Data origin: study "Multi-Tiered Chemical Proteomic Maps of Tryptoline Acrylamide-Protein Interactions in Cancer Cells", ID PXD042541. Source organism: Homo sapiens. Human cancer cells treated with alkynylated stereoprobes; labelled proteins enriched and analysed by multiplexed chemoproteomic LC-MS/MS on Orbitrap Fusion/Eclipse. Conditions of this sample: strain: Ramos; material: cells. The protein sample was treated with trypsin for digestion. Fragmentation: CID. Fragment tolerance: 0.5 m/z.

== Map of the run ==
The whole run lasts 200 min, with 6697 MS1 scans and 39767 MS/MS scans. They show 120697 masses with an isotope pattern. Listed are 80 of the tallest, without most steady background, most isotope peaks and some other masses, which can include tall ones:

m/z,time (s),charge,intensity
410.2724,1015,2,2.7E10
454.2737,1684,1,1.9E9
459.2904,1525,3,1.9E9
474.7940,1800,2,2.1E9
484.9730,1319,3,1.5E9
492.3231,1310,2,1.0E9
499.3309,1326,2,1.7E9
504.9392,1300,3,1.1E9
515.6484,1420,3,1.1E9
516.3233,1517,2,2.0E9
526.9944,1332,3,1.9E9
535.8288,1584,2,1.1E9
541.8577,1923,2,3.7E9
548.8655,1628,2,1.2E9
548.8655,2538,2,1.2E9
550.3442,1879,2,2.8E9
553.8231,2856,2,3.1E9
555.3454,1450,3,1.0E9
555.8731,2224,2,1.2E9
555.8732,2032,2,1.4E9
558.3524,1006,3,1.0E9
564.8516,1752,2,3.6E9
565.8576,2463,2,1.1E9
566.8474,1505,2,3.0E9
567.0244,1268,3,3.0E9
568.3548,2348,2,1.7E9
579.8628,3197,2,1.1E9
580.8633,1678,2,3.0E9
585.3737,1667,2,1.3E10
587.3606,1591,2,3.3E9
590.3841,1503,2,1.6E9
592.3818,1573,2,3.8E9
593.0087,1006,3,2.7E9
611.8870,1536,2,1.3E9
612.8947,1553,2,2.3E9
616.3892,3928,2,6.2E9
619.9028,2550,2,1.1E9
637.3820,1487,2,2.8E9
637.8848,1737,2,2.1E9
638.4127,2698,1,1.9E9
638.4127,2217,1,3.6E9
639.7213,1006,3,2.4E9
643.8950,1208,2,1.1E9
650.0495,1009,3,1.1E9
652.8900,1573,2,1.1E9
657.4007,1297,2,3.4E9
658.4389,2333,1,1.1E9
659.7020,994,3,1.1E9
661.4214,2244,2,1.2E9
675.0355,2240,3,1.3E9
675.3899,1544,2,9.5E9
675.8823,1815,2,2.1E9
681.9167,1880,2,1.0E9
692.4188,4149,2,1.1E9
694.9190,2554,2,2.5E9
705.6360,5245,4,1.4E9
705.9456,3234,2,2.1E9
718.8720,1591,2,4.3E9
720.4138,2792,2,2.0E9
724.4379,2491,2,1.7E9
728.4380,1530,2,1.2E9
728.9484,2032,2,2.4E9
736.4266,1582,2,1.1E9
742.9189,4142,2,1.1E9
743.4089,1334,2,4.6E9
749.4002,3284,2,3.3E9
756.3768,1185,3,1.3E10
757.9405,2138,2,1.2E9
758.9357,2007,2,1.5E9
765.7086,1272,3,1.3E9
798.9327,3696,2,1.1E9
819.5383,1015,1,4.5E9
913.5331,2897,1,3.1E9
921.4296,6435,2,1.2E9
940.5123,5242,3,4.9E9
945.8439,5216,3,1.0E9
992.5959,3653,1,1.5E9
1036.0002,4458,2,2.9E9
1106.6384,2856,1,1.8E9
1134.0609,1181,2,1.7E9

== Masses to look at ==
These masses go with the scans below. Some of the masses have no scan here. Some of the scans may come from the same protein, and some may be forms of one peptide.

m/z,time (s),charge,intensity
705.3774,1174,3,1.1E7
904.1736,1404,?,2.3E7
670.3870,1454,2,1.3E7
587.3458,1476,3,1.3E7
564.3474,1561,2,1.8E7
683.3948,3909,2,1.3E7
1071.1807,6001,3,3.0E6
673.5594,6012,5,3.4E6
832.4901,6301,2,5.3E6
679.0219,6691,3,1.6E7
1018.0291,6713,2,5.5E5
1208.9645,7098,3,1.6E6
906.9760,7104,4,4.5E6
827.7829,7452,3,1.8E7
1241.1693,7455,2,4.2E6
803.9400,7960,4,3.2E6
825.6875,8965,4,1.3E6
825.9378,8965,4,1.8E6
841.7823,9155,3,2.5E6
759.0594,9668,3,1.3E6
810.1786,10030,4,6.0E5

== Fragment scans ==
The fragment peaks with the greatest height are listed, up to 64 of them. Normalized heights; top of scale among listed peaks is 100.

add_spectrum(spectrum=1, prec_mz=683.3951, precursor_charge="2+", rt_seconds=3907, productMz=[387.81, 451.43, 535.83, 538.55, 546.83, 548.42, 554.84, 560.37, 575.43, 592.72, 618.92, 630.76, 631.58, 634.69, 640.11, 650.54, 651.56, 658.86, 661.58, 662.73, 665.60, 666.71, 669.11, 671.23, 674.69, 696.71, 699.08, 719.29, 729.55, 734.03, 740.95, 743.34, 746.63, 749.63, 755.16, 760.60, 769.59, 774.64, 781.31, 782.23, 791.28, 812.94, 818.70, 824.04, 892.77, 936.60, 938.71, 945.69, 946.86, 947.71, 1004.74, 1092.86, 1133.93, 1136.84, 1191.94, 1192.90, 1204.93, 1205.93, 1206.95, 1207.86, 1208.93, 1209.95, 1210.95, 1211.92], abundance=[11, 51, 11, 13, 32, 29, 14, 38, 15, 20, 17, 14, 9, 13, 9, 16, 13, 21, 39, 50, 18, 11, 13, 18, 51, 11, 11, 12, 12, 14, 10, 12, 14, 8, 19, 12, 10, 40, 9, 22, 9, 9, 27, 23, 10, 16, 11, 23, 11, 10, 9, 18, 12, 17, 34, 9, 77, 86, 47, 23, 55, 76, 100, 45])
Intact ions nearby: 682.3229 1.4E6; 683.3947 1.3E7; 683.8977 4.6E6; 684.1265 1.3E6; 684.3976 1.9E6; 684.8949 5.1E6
What each peak is:
818.70: y7
947.71: y8
1004.74: y9
548.42: b3
661.58: b4
774.64: b5
945.69: b7
1092.86: b8
1191.94: b9
575.43: y5-NH3
746.63: a5
674.69: precursor-H2O(2+)
946.86: b7+i
1192.90: b9+i
First choice: [TMTpro]-GGELIGNFVR (0.99)
From: Phosducin-like protein (PDCL, Q13371)

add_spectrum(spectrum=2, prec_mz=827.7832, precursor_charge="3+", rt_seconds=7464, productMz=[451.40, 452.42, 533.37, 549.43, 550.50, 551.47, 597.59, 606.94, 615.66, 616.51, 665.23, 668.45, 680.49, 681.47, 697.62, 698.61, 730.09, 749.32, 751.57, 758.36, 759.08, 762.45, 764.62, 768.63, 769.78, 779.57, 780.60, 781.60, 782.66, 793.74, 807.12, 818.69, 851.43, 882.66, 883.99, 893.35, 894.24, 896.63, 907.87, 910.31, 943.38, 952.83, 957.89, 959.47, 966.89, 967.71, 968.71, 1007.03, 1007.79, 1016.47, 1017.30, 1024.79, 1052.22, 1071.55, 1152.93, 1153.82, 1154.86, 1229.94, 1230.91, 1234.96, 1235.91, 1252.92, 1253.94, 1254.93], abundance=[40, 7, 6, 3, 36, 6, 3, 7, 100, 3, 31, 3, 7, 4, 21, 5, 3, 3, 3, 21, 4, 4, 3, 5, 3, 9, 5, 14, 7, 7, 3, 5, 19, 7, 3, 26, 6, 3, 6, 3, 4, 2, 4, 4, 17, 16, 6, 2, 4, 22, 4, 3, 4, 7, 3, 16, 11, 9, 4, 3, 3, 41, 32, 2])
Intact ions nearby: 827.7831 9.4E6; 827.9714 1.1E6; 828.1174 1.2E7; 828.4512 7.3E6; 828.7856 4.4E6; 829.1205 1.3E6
What each peak is:
451.40: y1
550.50: y2
697.62: y3
768.63: y4
882.66: y5
1229.94: y8
615.66: y8(2+)
665.23: y9(2+)
758.36: y11(2+)
793.74: y12(2+)
851.43: y13(2+)
597.59: b5
668.45: b6
781.60: b7
896.63: b8
1024.79: b10
1153.82: b11
1252.92: b12
893.35: b17(2+)
966.89: b18(2+)
1016.47: b19(2+)
751.57: y4-NH3
764.62: b7-NH3
551.47: y2+i
698.61: y3+i
769.78: y4+i
782.66: b7+i
1154.86: b11+i
1230.91: y8+i
1253.94: b12+i
First choice: NIIQQAIDAGEVPSYNAFVK[TMTpro] (0.99)
From: DnaJ homolog subfamily C member 9 (DNAJC9, Q8WXX5)

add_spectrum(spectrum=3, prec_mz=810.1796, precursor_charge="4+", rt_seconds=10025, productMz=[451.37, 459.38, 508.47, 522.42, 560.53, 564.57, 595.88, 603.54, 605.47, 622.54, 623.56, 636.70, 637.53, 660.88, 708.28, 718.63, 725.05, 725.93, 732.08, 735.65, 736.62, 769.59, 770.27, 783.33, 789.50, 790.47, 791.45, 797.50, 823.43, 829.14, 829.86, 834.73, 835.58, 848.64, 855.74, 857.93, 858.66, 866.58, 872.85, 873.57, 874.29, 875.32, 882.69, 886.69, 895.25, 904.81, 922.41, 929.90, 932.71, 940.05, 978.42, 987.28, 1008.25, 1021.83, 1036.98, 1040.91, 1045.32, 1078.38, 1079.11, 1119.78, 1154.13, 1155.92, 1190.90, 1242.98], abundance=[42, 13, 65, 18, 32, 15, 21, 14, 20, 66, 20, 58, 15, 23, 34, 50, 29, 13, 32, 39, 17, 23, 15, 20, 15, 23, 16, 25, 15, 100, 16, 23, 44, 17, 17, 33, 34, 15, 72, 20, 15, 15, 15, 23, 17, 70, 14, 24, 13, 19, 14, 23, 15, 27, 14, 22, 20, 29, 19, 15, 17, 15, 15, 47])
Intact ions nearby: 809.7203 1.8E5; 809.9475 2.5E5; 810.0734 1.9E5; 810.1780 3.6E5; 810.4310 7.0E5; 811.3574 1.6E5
What each peak is:
451.37: y1
508.47: y2
622.54: y3
735.65: y4
848.64: y5
895.25: y13(2+)
1119.78: b8
1190.90: b9
987.28: b15(2+)
605.47: y3-NH3
932.71: y6-NH3
789.50: b5-NH3
904.81: b14-H2O(2+)
1021.83: b16-H2O(2+)
1078.38: b17-H2O(2+)
1242.98: b20-H2O(2+)
623.56: y3+i
736.62: y4+i
First choice: [TMTpro]-AQNSTELAAEEYTLM[Oxidation]SIDTIINGK[TMTpro] via the M+1 peak (0.90)
From: Glutamate--cysteine ligase catalytic subunit (GCLC, P48506)

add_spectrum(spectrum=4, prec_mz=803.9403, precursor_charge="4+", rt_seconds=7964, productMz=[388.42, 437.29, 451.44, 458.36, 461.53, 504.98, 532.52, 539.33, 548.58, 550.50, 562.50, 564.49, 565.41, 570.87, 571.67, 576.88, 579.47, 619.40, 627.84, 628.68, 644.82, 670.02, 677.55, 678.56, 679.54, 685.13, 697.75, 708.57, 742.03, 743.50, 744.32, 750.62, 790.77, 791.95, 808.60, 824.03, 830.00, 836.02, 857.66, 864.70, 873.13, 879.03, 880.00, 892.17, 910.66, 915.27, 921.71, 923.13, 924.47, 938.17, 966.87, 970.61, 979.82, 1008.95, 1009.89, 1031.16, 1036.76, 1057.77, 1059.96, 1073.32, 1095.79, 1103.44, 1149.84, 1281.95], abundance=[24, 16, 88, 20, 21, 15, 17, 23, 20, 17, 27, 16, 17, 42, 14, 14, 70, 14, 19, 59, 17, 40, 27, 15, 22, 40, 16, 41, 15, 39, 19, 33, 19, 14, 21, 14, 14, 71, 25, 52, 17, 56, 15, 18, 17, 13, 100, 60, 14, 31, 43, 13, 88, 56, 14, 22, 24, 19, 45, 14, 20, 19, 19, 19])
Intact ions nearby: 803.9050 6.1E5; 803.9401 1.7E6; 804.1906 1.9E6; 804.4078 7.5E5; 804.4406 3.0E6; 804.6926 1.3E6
What each peak is:
451.44: y1
579.47: y2
708.57: y3
628.68: y5(2+)
685.13: y6(2+)
750.62: y7(2+)
864.70: y9(2+)
938.17: y10(2+)
966.87: y11(2+)
1031.16: y12(2+)
1059.96: y13(2+)
1103.44: y14(2+)
532.52: b2
679.54: b3
808.60: b4
921.71: b5
1095.79: b7
670.02: b10(2+)
743.50: b11(2+)
857.66: b13(2+)
923.13: b14(2+)
979.82: b15(2+)
562.50: y2-NH3
970.61: b15-H2O(2+)
First choice: [TMTpro]-QVFEISSGEGFLDMIDK[TMTpro]EQK[TMTpro] (0.99)
From: Phosducin-like protein (PDCL, Q13371)

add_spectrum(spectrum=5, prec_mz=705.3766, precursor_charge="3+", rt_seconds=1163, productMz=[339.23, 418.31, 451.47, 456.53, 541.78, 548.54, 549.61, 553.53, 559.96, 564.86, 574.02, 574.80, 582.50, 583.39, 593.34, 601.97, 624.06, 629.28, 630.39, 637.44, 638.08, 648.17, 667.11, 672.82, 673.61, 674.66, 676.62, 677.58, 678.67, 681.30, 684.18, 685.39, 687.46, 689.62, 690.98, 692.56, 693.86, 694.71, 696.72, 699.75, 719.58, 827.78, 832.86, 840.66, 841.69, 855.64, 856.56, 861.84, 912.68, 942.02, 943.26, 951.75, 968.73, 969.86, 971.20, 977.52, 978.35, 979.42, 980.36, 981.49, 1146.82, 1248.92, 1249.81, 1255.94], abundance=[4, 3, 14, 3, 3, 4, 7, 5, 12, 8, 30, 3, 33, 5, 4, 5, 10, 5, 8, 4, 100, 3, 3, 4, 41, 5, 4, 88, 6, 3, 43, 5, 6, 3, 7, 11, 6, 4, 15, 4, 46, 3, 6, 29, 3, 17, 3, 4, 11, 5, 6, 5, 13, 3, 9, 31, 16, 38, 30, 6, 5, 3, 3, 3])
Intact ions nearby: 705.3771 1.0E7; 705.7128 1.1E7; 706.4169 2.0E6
What each peak is:
451.47: y1
677.58: y3
840.66: y4
968.73: y5
553.53: y6(2+)
601.97: y7(2+)
630.39: y8(2+)
692.56: b4
855.64: b5
912.68: b6
1146.82: b8
574.02: b8(2+)
638.08: b9(2+)
719.58: b10(2+)
564.86: b8-H2O(2+)
678.67: y3+i
841.69: y4+i
856.56: b5+i
969.86: y5+i
First choice: [TMTpro]-SSNVYGPHQYPEK[TMTpro] (0.99)
From: dTDP-D-glucose 4,6-dehydratase (TGDS, O95455)

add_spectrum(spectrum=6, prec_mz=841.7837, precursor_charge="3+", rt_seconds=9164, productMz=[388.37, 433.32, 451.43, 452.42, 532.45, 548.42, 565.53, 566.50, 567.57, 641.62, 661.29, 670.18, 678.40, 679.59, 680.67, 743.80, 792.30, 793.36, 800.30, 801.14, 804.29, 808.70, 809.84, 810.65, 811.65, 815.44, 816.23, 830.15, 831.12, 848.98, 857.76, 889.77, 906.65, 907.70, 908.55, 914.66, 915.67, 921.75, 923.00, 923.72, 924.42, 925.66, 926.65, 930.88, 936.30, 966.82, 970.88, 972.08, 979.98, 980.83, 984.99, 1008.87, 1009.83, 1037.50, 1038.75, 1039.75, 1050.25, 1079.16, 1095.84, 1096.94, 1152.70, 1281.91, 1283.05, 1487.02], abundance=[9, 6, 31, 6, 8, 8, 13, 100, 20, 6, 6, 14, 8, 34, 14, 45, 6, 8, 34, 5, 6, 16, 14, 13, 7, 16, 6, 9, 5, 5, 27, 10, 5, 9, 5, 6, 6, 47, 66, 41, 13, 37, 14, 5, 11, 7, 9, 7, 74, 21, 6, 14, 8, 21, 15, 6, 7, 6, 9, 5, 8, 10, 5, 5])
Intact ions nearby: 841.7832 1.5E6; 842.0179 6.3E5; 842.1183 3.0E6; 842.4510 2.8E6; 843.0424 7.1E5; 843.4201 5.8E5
Against scan 4, this peptide measures about 689.40 Da lighter. Recurring here: that scan's b4, b5, b7, b10(2+), b11(2+), b13(2+), b15(2+) and y1.
What each peak is:
451.43: y1
566.50: y2
810.65: y4
925.66: y5
1038.75: y6
532.45: b2
808.70: b4
921.75: b5
1008.87: b6
1095.84: b7
1152.70: b8
1281.91: b9
641.62: b9(2+)
670.18: b10(2+)
743.80: b11(2+)
800.30: b12(2+)
857.76: b13(2+)
979.98: b15(2+)
907.70: y5-H2O
970.88: b15-H2O(2+)
679.59: y3 or b3
923.00: y14(2+) or b14(2+)
1037.50: b16(2+) or y16-H2O(2+)
452.42: y1+i
567.57: y2+i
811.65: y4+i
908.55: y5-H2O+i
926.65: y5+i
1009.83: b6+i
1039.75: y6+i
1096.94: b7+i
1283.05: b9+i
First choice: [TMTpro]-QVFEISSGEGFLDMIDK[TMTpro] (0.99)
From: Phosducin-like protein (PDCL, Q13371)

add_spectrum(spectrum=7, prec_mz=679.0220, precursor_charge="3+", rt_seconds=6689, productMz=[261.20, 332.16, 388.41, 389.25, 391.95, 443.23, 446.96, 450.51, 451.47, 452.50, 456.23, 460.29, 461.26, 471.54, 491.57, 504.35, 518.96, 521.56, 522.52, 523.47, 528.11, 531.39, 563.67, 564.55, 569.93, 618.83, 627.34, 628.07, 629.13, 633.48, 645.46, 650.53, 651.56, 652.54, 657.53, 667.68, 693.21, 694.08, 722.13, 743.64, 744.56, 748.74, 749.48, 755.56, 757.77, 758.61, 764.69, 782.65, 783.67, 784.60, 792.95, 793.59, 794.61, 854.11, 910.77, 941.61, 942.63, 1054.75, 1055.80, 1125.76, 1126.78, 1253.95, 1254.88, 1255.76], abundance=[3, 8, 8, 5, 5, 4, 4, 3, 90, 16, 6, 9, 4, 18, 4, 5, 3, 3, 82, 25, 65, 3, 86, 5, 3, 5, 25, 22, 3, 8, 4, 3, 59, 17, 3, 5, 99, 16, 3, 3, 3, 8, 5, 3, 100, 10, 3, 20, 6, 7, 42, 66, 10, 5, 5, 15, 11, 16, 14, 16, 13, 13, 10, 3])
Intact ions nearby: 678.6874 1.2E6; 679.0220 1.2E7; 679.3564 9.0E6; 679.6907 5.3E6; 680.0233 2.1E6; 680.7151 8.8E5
What each peak is:
451.47: y1
522.52: y2
651.56: y3
782.65: y4
391.95: y4(2+)
910.77: y5
491.57: y6(2+)
941.61: b5
471.54: b5(2+)
1054.75: b6
528.11: b6(2+)
1125.76: b7
563.67: b7(2+)
1253.95: b8
627.34: b8(2+)
693.21: b9(2+)
757.77: b10(2+)
792.95: b11(2+)
633.48: y3-H2O
764.69: y4-H2O
518.96: b6-H2O(2+)
748.74: b10-H2O(2+)
452.50: y1+i
523.47: y2+i
783.67: y4+i
942.63: b5+i
1055.80: b6+i
1126.78: b7+i
1254.88: b8+i
First choice: [TMTpro]-EMDNFLAQMEAK[TMTpro] (0.99)
From: DnaJ homolog subfamily C member 9 (DNAJC9, Q8WXX5)

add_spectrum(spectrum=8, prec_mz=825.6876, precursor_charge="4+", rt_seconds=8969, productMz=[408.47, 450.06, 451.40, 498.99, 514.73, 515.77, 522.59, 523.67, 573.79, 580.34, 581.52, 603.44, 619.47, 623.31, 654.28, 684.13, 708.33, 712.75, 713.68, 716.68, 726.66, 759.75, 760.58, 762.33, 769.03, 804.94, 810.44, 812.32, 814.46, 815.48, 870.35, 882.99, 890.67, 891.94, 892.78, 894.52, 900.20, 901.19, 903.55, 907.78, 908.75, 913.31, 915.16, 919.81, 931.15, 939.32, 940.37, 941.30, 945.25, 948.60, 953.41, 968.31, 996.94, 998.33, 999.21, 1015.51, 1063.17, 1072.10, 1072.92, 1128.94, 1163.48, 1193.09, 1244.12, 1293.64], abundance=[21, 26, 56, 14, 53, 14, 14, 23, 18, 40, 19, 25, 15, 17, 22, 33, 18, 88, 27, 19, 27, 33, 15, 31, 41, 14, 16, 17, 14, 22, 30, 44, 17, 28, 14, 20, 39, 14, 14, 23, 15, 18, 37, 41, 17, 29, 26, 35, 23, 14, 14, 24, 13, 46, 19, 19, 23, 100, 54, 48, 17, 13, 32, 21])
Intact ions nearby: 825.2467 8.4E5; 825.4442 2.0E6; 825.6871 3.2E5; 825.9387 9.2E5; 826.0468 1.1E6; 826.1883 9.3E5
What each peak is:
812.32: y6
498.99: y8(2+)
619.47: y11(2+)
684.13: y12(2+)
712.75: y13(2+)
769.03: y14(2+)
998.33: y18(2+)
603.44: b3
815.48: b5
882.99: b13(2+)
939.32: b14(2+)
1163.48: y10-NH3
First choice: [TMTpro]-ANILVTELFDTELIGEGALPSYEHAHR (0.90)
From: Protein arginine N-methyltransferase 7 (PRMT7, Q9NVM4)

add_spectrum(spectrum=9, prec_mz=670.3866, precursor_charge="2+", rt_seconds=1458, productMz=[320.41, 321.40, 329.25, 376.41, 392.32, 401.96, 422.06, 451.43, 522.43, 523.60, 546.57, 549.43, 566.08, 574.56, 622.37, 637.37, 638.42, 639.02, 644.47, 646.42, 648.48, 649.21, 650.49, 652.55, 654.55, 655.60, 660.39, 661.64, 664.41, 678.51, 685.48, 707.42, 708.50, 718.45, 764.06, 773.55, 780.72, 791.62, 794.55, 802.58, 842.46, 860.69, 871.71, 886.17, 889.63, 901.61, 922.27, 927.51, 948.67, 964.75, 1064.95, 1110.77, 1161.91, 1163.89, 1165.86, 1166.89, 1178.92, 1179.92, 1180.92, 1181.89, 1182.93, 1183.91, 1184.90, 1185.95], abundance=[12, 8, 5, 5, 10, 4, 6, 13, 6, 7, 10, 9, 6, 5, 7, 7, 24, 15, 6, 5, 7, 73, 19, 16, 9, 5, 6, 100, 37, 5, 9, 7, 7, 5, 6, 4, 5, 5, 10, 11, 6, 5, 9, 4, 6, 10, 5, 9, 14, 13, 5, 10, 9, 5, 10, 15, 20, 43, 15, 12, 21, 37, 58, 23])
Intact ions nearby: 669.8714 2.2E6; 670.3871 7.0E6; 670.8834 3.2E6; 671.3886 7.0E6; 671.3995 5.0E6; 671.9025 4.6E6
What each peak is:
794.55: y6
964.75: y8
376.41: b1
546.57: b3
802.58: b5
901.61: b6
1064.95: b7
1165.86: b8
648.48: y5-H2O
889.63: y7-H2O
661.64: precursor-H2O(2+)
First choice: [TMTpro]-AGIQQVYTR (0.98)
From: Cullin-1 (CUL1, Q13616)

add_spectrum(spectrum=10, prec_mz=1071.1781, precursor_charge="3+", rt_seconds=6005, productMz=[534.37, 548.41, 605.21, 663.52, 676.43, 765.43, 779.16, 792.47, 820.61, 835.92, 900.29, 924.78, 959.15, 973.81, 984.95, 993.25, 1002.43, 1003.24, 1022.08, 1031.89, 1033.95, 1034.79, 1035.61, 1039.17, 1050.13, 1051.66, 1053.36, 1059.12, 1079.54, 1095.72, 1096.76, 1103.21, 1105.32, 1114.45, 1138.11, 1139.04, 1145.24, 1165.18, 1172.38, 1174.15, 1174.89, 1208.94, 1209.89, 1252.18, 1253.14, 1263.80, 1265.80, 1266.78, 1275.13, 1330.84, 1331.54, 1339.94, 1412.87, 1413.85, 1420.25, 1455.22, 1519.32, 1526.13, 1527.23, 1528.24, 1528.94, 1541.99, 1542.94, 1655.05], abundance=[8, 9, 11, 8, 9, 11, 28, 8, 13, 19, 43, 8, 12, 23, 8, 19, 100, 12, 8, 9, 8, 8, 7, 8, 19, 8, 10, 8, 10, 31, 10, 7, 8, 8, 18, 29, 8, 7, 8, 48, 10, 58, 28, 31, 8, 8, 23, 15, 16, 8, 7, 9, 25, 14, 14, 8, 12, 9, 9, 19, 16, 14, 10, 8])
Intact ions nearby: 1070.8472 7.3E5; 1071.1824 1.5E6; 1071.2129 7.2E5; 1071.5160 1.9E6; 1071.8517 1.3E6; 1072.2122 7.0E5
What each peak is:
534.37: y4
663.52: y5
792.47: y6
1079.54: y8
1208.94: y9
605.21: y9(2+)
1265.80: y10
1412.87: y11
1541.99: y12
1655.05: y13
1002.43: y17(2+)
548.41: b3
820.61: b7
900.29: b16(2+)
1339.94: b23(2+)
1519.32: b26(2+)
1114.45: y19-H2O(2+)
1330.84: b23-H2O(2+)
1266.78: y10+i
1413.85: y11+i
1542.94: y12+i
First choice: [TMTpro]-GSVGAGSFQ[Deamidated]LPGGHLEFGETWEEC[Carbamidomethyl]AQR (0.65); alternatively another sequence or form (0.35)
From: Nucleotide triphosphate diphosphatase NUDT15 (NUDT15, Q9NV35), if the peptide is right

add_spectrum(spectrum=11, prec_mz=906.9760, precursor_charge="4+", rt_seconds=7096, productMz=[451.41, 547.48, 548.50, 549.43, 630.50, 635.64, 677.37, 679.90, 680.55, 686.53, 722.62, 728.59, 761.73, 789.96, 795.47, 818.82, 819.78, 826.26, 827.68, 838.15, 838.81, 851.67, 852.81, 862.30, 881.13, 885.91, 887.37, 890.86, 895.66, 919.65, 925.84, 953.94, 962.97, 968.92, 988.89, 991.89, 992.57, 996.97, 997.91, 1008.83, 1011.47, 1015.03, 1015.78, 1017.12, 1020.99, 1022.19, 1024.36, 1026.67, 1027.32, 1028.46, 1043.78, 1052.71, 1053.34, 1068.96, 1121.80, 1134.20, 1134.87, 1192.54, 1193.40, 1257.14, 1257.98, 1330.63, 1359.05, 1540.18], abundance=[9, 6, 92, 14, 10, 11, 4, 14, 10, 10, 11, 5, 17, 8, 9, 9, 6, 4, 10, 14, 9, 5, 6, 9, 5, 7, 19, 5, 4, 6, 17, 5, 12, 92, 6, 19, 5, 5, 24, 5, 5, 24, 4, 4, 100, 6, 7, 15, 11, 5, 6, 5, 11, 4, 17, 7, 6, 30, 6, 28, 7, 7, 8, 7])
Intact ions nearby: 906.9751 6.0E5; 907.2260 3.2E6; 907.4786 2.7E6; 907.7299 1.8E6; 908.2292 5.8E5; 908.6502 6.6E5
What each peak is:
451.41: y1
548.50: y2
635.64: y3
722.62: y4
851.67: y5
838.15: y9(2+)
895.66: y10(2+)
1024.36: y13(2+)
1052.71: y14(2+)
1134.20: y15(2+)
1020.99: y22(3+)
728.59: b3
827.68: b4
1015.78: b6
630.50: b8(2+)
1359.05: b9
761.73: b10(2+)
818.82: b12(2+)
862.30: b13(2+)
1192.54: b16(2+)
1257.14: b17(2+)
1330.63: b18(2+)
1043.78: y14-H2O(2+)
547.48: b2-H2O
549.43: y2+i
First choice: [TMTpro]-FIYVSTDEVYGGSLDK[TMTpro]EFDESSPK[TMTpro] (0.99)
From: dTDP-D-glucose 4,6-dehydratase (TGDS, O95455)

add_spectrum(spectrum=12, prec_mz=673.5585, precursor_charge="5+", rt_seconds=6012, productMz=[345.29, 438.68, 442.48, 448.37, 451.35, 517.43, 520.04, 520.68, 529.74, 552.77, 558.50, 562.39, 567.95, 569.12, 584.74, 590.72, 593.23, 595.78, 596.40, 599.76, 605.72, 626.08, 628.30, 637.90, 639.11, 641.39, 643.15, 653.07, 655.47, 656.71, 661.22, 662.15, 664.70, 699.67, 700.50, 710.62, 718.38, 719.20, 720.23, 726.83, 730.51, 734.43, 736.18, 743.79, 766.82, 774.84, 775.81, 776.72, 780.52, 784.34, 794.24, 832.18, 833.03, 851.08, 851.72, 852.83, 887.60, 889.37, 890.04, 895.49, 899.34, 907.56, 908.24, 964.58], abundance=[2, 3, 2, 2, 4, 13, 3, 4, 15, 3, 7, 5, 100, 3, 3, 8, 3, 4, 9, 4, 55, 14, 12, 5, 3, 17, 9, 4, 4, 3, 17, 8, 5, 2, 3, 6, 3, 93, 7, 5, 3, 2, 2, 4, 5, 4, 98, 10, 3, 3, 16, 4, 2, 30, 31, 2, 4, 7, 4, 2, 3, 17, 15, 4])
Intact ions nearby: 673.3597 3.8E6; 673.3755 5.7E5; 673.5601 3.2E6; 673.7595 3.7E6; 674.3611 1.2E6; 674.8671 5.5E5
What each peak is:
345.29: y3
626.08: y8(2+)
661.22: y9(2+)
719.20: y10(2+)
775.81: y11(2+)
517.43: y11(3+)
794.24: b10(2+)
851.72: b11(2+)
567.95: b11(3+)
908.24: b12(2+)
605.72: b12(3+)
First choice: [TMTpro]-HLEIFHTEFQN[Deamidated]LLDADK[TMTpro]NEDLGR (0.30); alternatively [TMTpro]-HLEIFHTEFQNLLDADK[TMTpro]N[Deamidated]EDLGR (0.30); alternatively [TMTpro]-HLEIFHTEFQ[Deamidated]NLLDADK[TMTpro]NEDLGR (0.10); alternatively [TMTpro]-HLEIFHTEFQNLLDADK[TMTpro]NEDLGR via the M+1 peak (0.10); alternatively another sequence or form (0.20)
From: Cullin-1 (CUL1, Q13616)

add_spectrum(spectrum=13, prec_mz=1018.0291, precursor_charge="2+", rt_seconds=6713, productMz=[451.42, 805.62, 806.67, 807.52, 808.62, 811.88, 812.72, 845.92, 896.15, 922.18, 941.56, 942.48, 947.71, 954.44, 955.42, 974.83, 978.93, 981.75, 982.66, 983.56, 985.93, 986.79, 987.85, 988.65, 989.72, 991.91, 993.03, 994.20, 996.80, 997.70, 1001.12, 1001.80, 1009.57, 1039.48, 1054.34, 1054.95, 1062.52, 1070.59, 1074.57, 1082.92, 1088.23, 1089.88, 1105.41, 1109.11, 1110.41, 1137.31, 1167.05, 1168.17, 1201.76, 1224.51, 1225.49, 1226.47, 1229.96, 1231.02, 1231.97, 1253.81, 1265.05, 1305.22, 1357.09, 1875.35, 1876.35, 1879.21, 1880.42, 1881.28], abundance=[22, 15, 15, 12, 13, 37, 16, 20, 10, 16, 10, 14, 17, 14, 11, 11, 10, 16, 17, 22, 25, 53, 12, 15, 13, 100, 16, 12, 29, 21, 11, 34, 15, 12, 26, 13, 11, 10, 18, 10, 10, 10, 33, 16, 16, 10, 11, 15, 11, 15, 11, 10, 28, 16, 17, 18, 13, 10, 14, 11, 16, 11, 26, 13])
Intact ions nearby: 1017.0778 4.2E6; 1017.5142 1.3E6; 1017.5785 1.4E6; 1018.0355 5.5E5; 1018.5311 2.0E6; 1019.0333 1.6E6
Same neutral mass as scan 7, in a different charge state and at about the same time. Shared peaks include that scan's b5, b8 and y1.
What each peak is:
451.42: y1
981.75: y6
941.56: b5
1253.81: b8
First choice: [TMTpro]-EMDNFLAQMEAK[TMTpro] (0.90)
From: DnaJ homolog subfamily C member 9 (DNAJC9, Q8WXX5)

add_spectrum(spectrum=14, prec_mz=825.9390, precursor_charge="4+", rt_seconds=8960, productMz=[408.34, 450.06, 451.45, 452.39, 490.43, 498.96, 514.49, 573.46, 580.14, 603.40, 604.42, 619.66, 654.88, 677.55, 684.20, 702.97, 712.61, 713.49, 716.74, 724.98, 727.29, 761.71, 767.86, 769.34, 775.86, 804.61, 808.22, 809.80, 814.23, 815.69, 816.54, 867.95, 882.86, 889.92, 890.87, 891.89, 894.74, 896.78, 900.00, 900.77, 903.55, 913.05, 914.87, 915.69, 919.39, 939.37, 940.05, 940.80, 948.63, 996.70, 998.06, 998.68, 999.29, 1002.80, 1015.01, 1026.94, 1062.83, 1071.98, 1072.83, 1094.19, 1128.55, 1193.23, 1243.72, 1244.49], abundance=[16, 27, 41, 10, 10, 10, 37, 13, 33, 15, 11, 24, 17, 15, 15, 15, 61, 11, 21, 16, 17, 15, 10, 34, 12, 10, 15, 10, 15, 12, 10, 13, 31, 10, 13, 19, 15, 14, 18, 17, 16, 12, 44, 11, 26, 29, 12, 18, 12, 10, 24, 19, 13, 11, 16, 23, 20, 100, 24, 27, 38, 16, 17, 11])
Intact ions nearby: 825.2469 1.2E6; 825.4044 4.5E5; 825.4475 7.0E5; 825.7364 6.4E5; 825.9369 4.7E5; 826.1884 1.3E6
What each peak is:
498.96: y8(2+)
712.61: y13(2+)
769.34: y14(2+)
889.92: y16(2+)
940.80: y17(2+)
998.06: y18(2+)
1071.98: y19(2+)
1128.55: y20(2+)
490.43: b2
603.40: b3
815.69: b5
580.14: b8(2+)
882.86: b13(2+)
939.37: b14(2+)
First choice: [TMTpro]-ANILVTELFDTELIGEGALPSYEHAHR via the M+1 peak (0.99)
From: Protein arginine N-methyltransferase 7 (PRMT7, Q9NVM4)

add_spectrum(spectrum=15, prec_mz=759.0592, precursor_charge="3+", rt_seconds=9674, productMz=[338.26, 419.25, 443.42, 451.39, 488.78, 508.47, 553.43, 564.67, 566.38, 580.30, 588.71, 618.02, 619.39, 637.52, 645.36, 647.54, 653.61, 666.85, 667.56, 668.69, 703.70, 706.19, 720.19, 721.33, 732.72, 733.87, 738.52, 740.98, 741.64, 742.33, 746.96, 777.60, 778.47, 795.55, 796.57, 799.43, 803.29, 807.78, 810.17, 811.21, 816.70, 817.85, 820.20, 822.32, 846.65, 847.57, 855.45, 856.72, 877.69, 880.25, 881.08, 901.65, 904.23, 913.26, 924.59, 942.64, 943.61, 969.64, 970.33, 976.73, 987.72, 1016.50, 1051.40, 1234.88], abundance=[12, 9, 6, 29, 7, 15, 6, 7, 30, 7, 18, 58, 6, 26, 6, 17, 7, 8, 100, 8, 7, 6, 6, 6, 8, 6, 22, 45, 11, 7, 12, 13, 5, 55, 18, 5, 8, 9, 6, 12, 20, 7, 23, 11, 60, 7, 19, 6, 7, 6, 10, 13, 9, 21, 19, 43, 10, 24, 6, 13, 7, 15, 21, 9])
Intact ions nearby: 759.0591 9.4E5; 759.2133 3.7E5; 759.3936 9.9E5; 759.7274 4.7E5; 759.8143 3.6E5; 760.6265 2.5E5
What each peak is:
338.26: y2
451.39: y3
566.38: y4
637.52: y5
738.52: y6
795.55: y7
942.64: y8
703.70: b4
816.70: b5
976.73: b6
1234.88: b8
618.02: b8(2+)
667.56: b9(2+)
740.98: b10(2+)
820.20: b12(2+)
855.45: b13(2+)
913.26: b14(2+)
969.64: b15(2+)
1051.40: b16(2+)
619.39: y5-H2O
777.60: y7-H2O
924.59: y8-H2O
811.21: b12-H2O(2+)
846.65: b13-H2O(2+)
904.23: b14-H2O(2+)
778.47: y7-H2O+i
796.57: y7+i
817.85: b5+i
943.61: y8+i
First choice: [TMTpro]-GLLDLC[Carbamidomethyl]EEVFGTADLYR (0.99)
From: DnaJ homolog subfamily C member 9 (DNAJC9, Q8WXX5)

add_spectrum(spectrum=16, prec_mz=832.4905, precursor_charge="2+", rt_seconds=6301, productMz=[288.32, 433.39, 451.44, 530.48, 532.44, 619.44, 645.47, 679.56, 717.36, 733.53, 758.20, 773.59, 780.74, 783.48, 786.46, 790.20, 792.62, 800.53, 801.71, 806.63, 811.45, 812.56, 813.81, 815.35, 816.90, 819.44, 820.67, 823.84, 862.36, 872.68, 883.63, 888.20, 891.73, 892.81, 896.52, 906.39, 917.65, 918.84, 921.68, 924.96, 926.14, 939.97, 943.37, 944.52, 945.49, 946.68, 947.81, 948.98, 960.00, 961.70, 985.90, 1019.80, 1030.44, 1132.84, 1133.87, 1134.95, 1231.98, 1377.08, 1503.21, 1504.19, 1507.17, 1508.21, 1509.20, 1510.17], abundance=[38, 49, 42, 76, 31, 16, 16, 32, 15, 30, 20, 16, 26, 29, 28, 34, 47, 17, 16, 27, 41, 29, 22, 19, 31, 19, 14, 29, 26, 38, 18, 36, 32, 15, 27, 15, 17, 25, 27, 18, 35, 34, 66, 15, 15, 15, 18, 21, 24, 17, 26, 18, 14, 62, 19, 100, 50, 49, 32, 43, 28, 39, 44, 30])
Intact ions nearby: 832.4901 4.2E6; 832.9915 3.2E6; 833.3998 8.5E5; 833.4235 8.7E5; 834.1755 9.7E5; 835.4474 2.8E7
What each peak is:
288.32: y2
530.48: y4
645.47: y5
773.59: y6
872.68: y7
1132.84: y9
1231.98: y10
433.39: b1
532.44: b2
679.56: b3
792.62: b4
891.73: b5
1019.80: b6
823.84: precursor-H2O(2+)
892.81: b5+i
1133.87: y9+i
First choice: [TMTpro]-QVFIVQDLEIR (0.99)
From: Autophagy-related protein 2 homolog B (ATG2B, Q96BY7)

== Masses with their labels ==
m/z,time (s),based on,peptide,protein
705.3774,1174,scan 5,[TMTpro]-SSNVYGPHQYPEK[TMTpro],TGDS
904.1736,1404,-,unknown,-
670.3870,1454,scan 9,[TMTpro]-AGIQQVYTR,CUL1
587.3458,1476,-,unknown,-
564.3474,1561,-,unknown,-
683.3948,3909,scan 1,[TMTpro]-GGELIGNFVR,PDCL
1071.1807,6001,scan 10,[TMTpro]-GSVGAGSFQ[Deamidated]LPGGHLEFGETWEEC[Carbamidomethyl]AQR (uncertain),"NUDT15, if the peptide is right"
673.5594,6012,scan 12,[TMTpro]-HLEIFHTEFQN[Deamidated]LLDADK[TMTpro]NEDLGR (modification uncertain),CUL1
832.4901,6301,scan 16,[TMTpro]-QVFIVQDLEIR,ATG2B
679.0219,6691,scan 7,[TMTpro]-EMDNFLAQMEAK[TMTpro],DNAJC9
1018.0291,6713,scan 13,[TMTpro]-EMDNFLAQMEAK[TMTpro],DNAJC9
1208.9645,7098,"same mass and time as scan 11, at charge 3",[TMTpro]-FIYVSTDEVYGGSLDK[TMTpro]EFDESSPK[TMTpro],TGDS
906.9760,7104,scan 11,[TMTpro]-FIYVSTDEVYGGSLDK[TMTpro]EFDESSPK[TMTpro],TGDS
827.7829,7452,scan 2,NIIQQAIDAGEVPSYNAFVK[TMTpro],DNAJC9
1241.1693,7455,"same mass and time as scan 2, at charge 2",NIIQQAIDAGEVPSYNAFVK[TMTpro],DNAJC9
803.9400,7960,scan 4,[TMTpro]-QVFEISSGEGFLDMIDK[TMTpro]EQK[TMTpro],PDCL
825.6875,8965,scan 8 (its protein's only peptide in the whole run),[TMTpro]-ANILVTELFDTELIGEGALPSYEHAHR,PRMT7 (rests on one peptide)
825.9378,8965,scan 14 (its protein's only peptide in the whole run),[TMTpro]-ANILVTELFDTELIGEGALPSYEHAHR via the M+1 peak,PRMT7 (rests on one peptide)
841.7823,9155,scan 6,[TMTpro]-QVFEISSGEGFLDMIDK[TMTpro],PDCL
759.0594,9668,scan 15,[TMTpro]-GLLDLC[Carbamidomethyl]EEVFGTADLYR,DNAJC9
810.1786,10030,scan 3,[TMTpro]-AQNSTELAAEEYTLM[Oxidation]SIDTIINGK[TMTpro] via the M+1 peak,GCLC

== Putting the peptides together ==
- Scans 1, 4 and 6: 3 peptides of Phosducin-like protein (PDCL, Q13371). These scans cover residues 160-179 and 241-250 of its 301 residues.
- Scans 2, 7, 13 and 15: 3 peptides of DnaJ homolog subfamily C member 9 (DNAJC9, Q8WXX5). These scans cover residues 2-18, 161-180 and 230-241 of its 260 residues.
- Scans 5 and 11: 2 peptides of dTDP-D-glucose 4,6-dehydratase (TGDS, O95455). These scans cover residues 137-160 and 193-205 of its 350 residues.
- Scans 9 and 12: 2 peptides of Cullin-1 (CUL1, Q13616). These scans cover residues 26-34 and 299-321 of its 776 residues.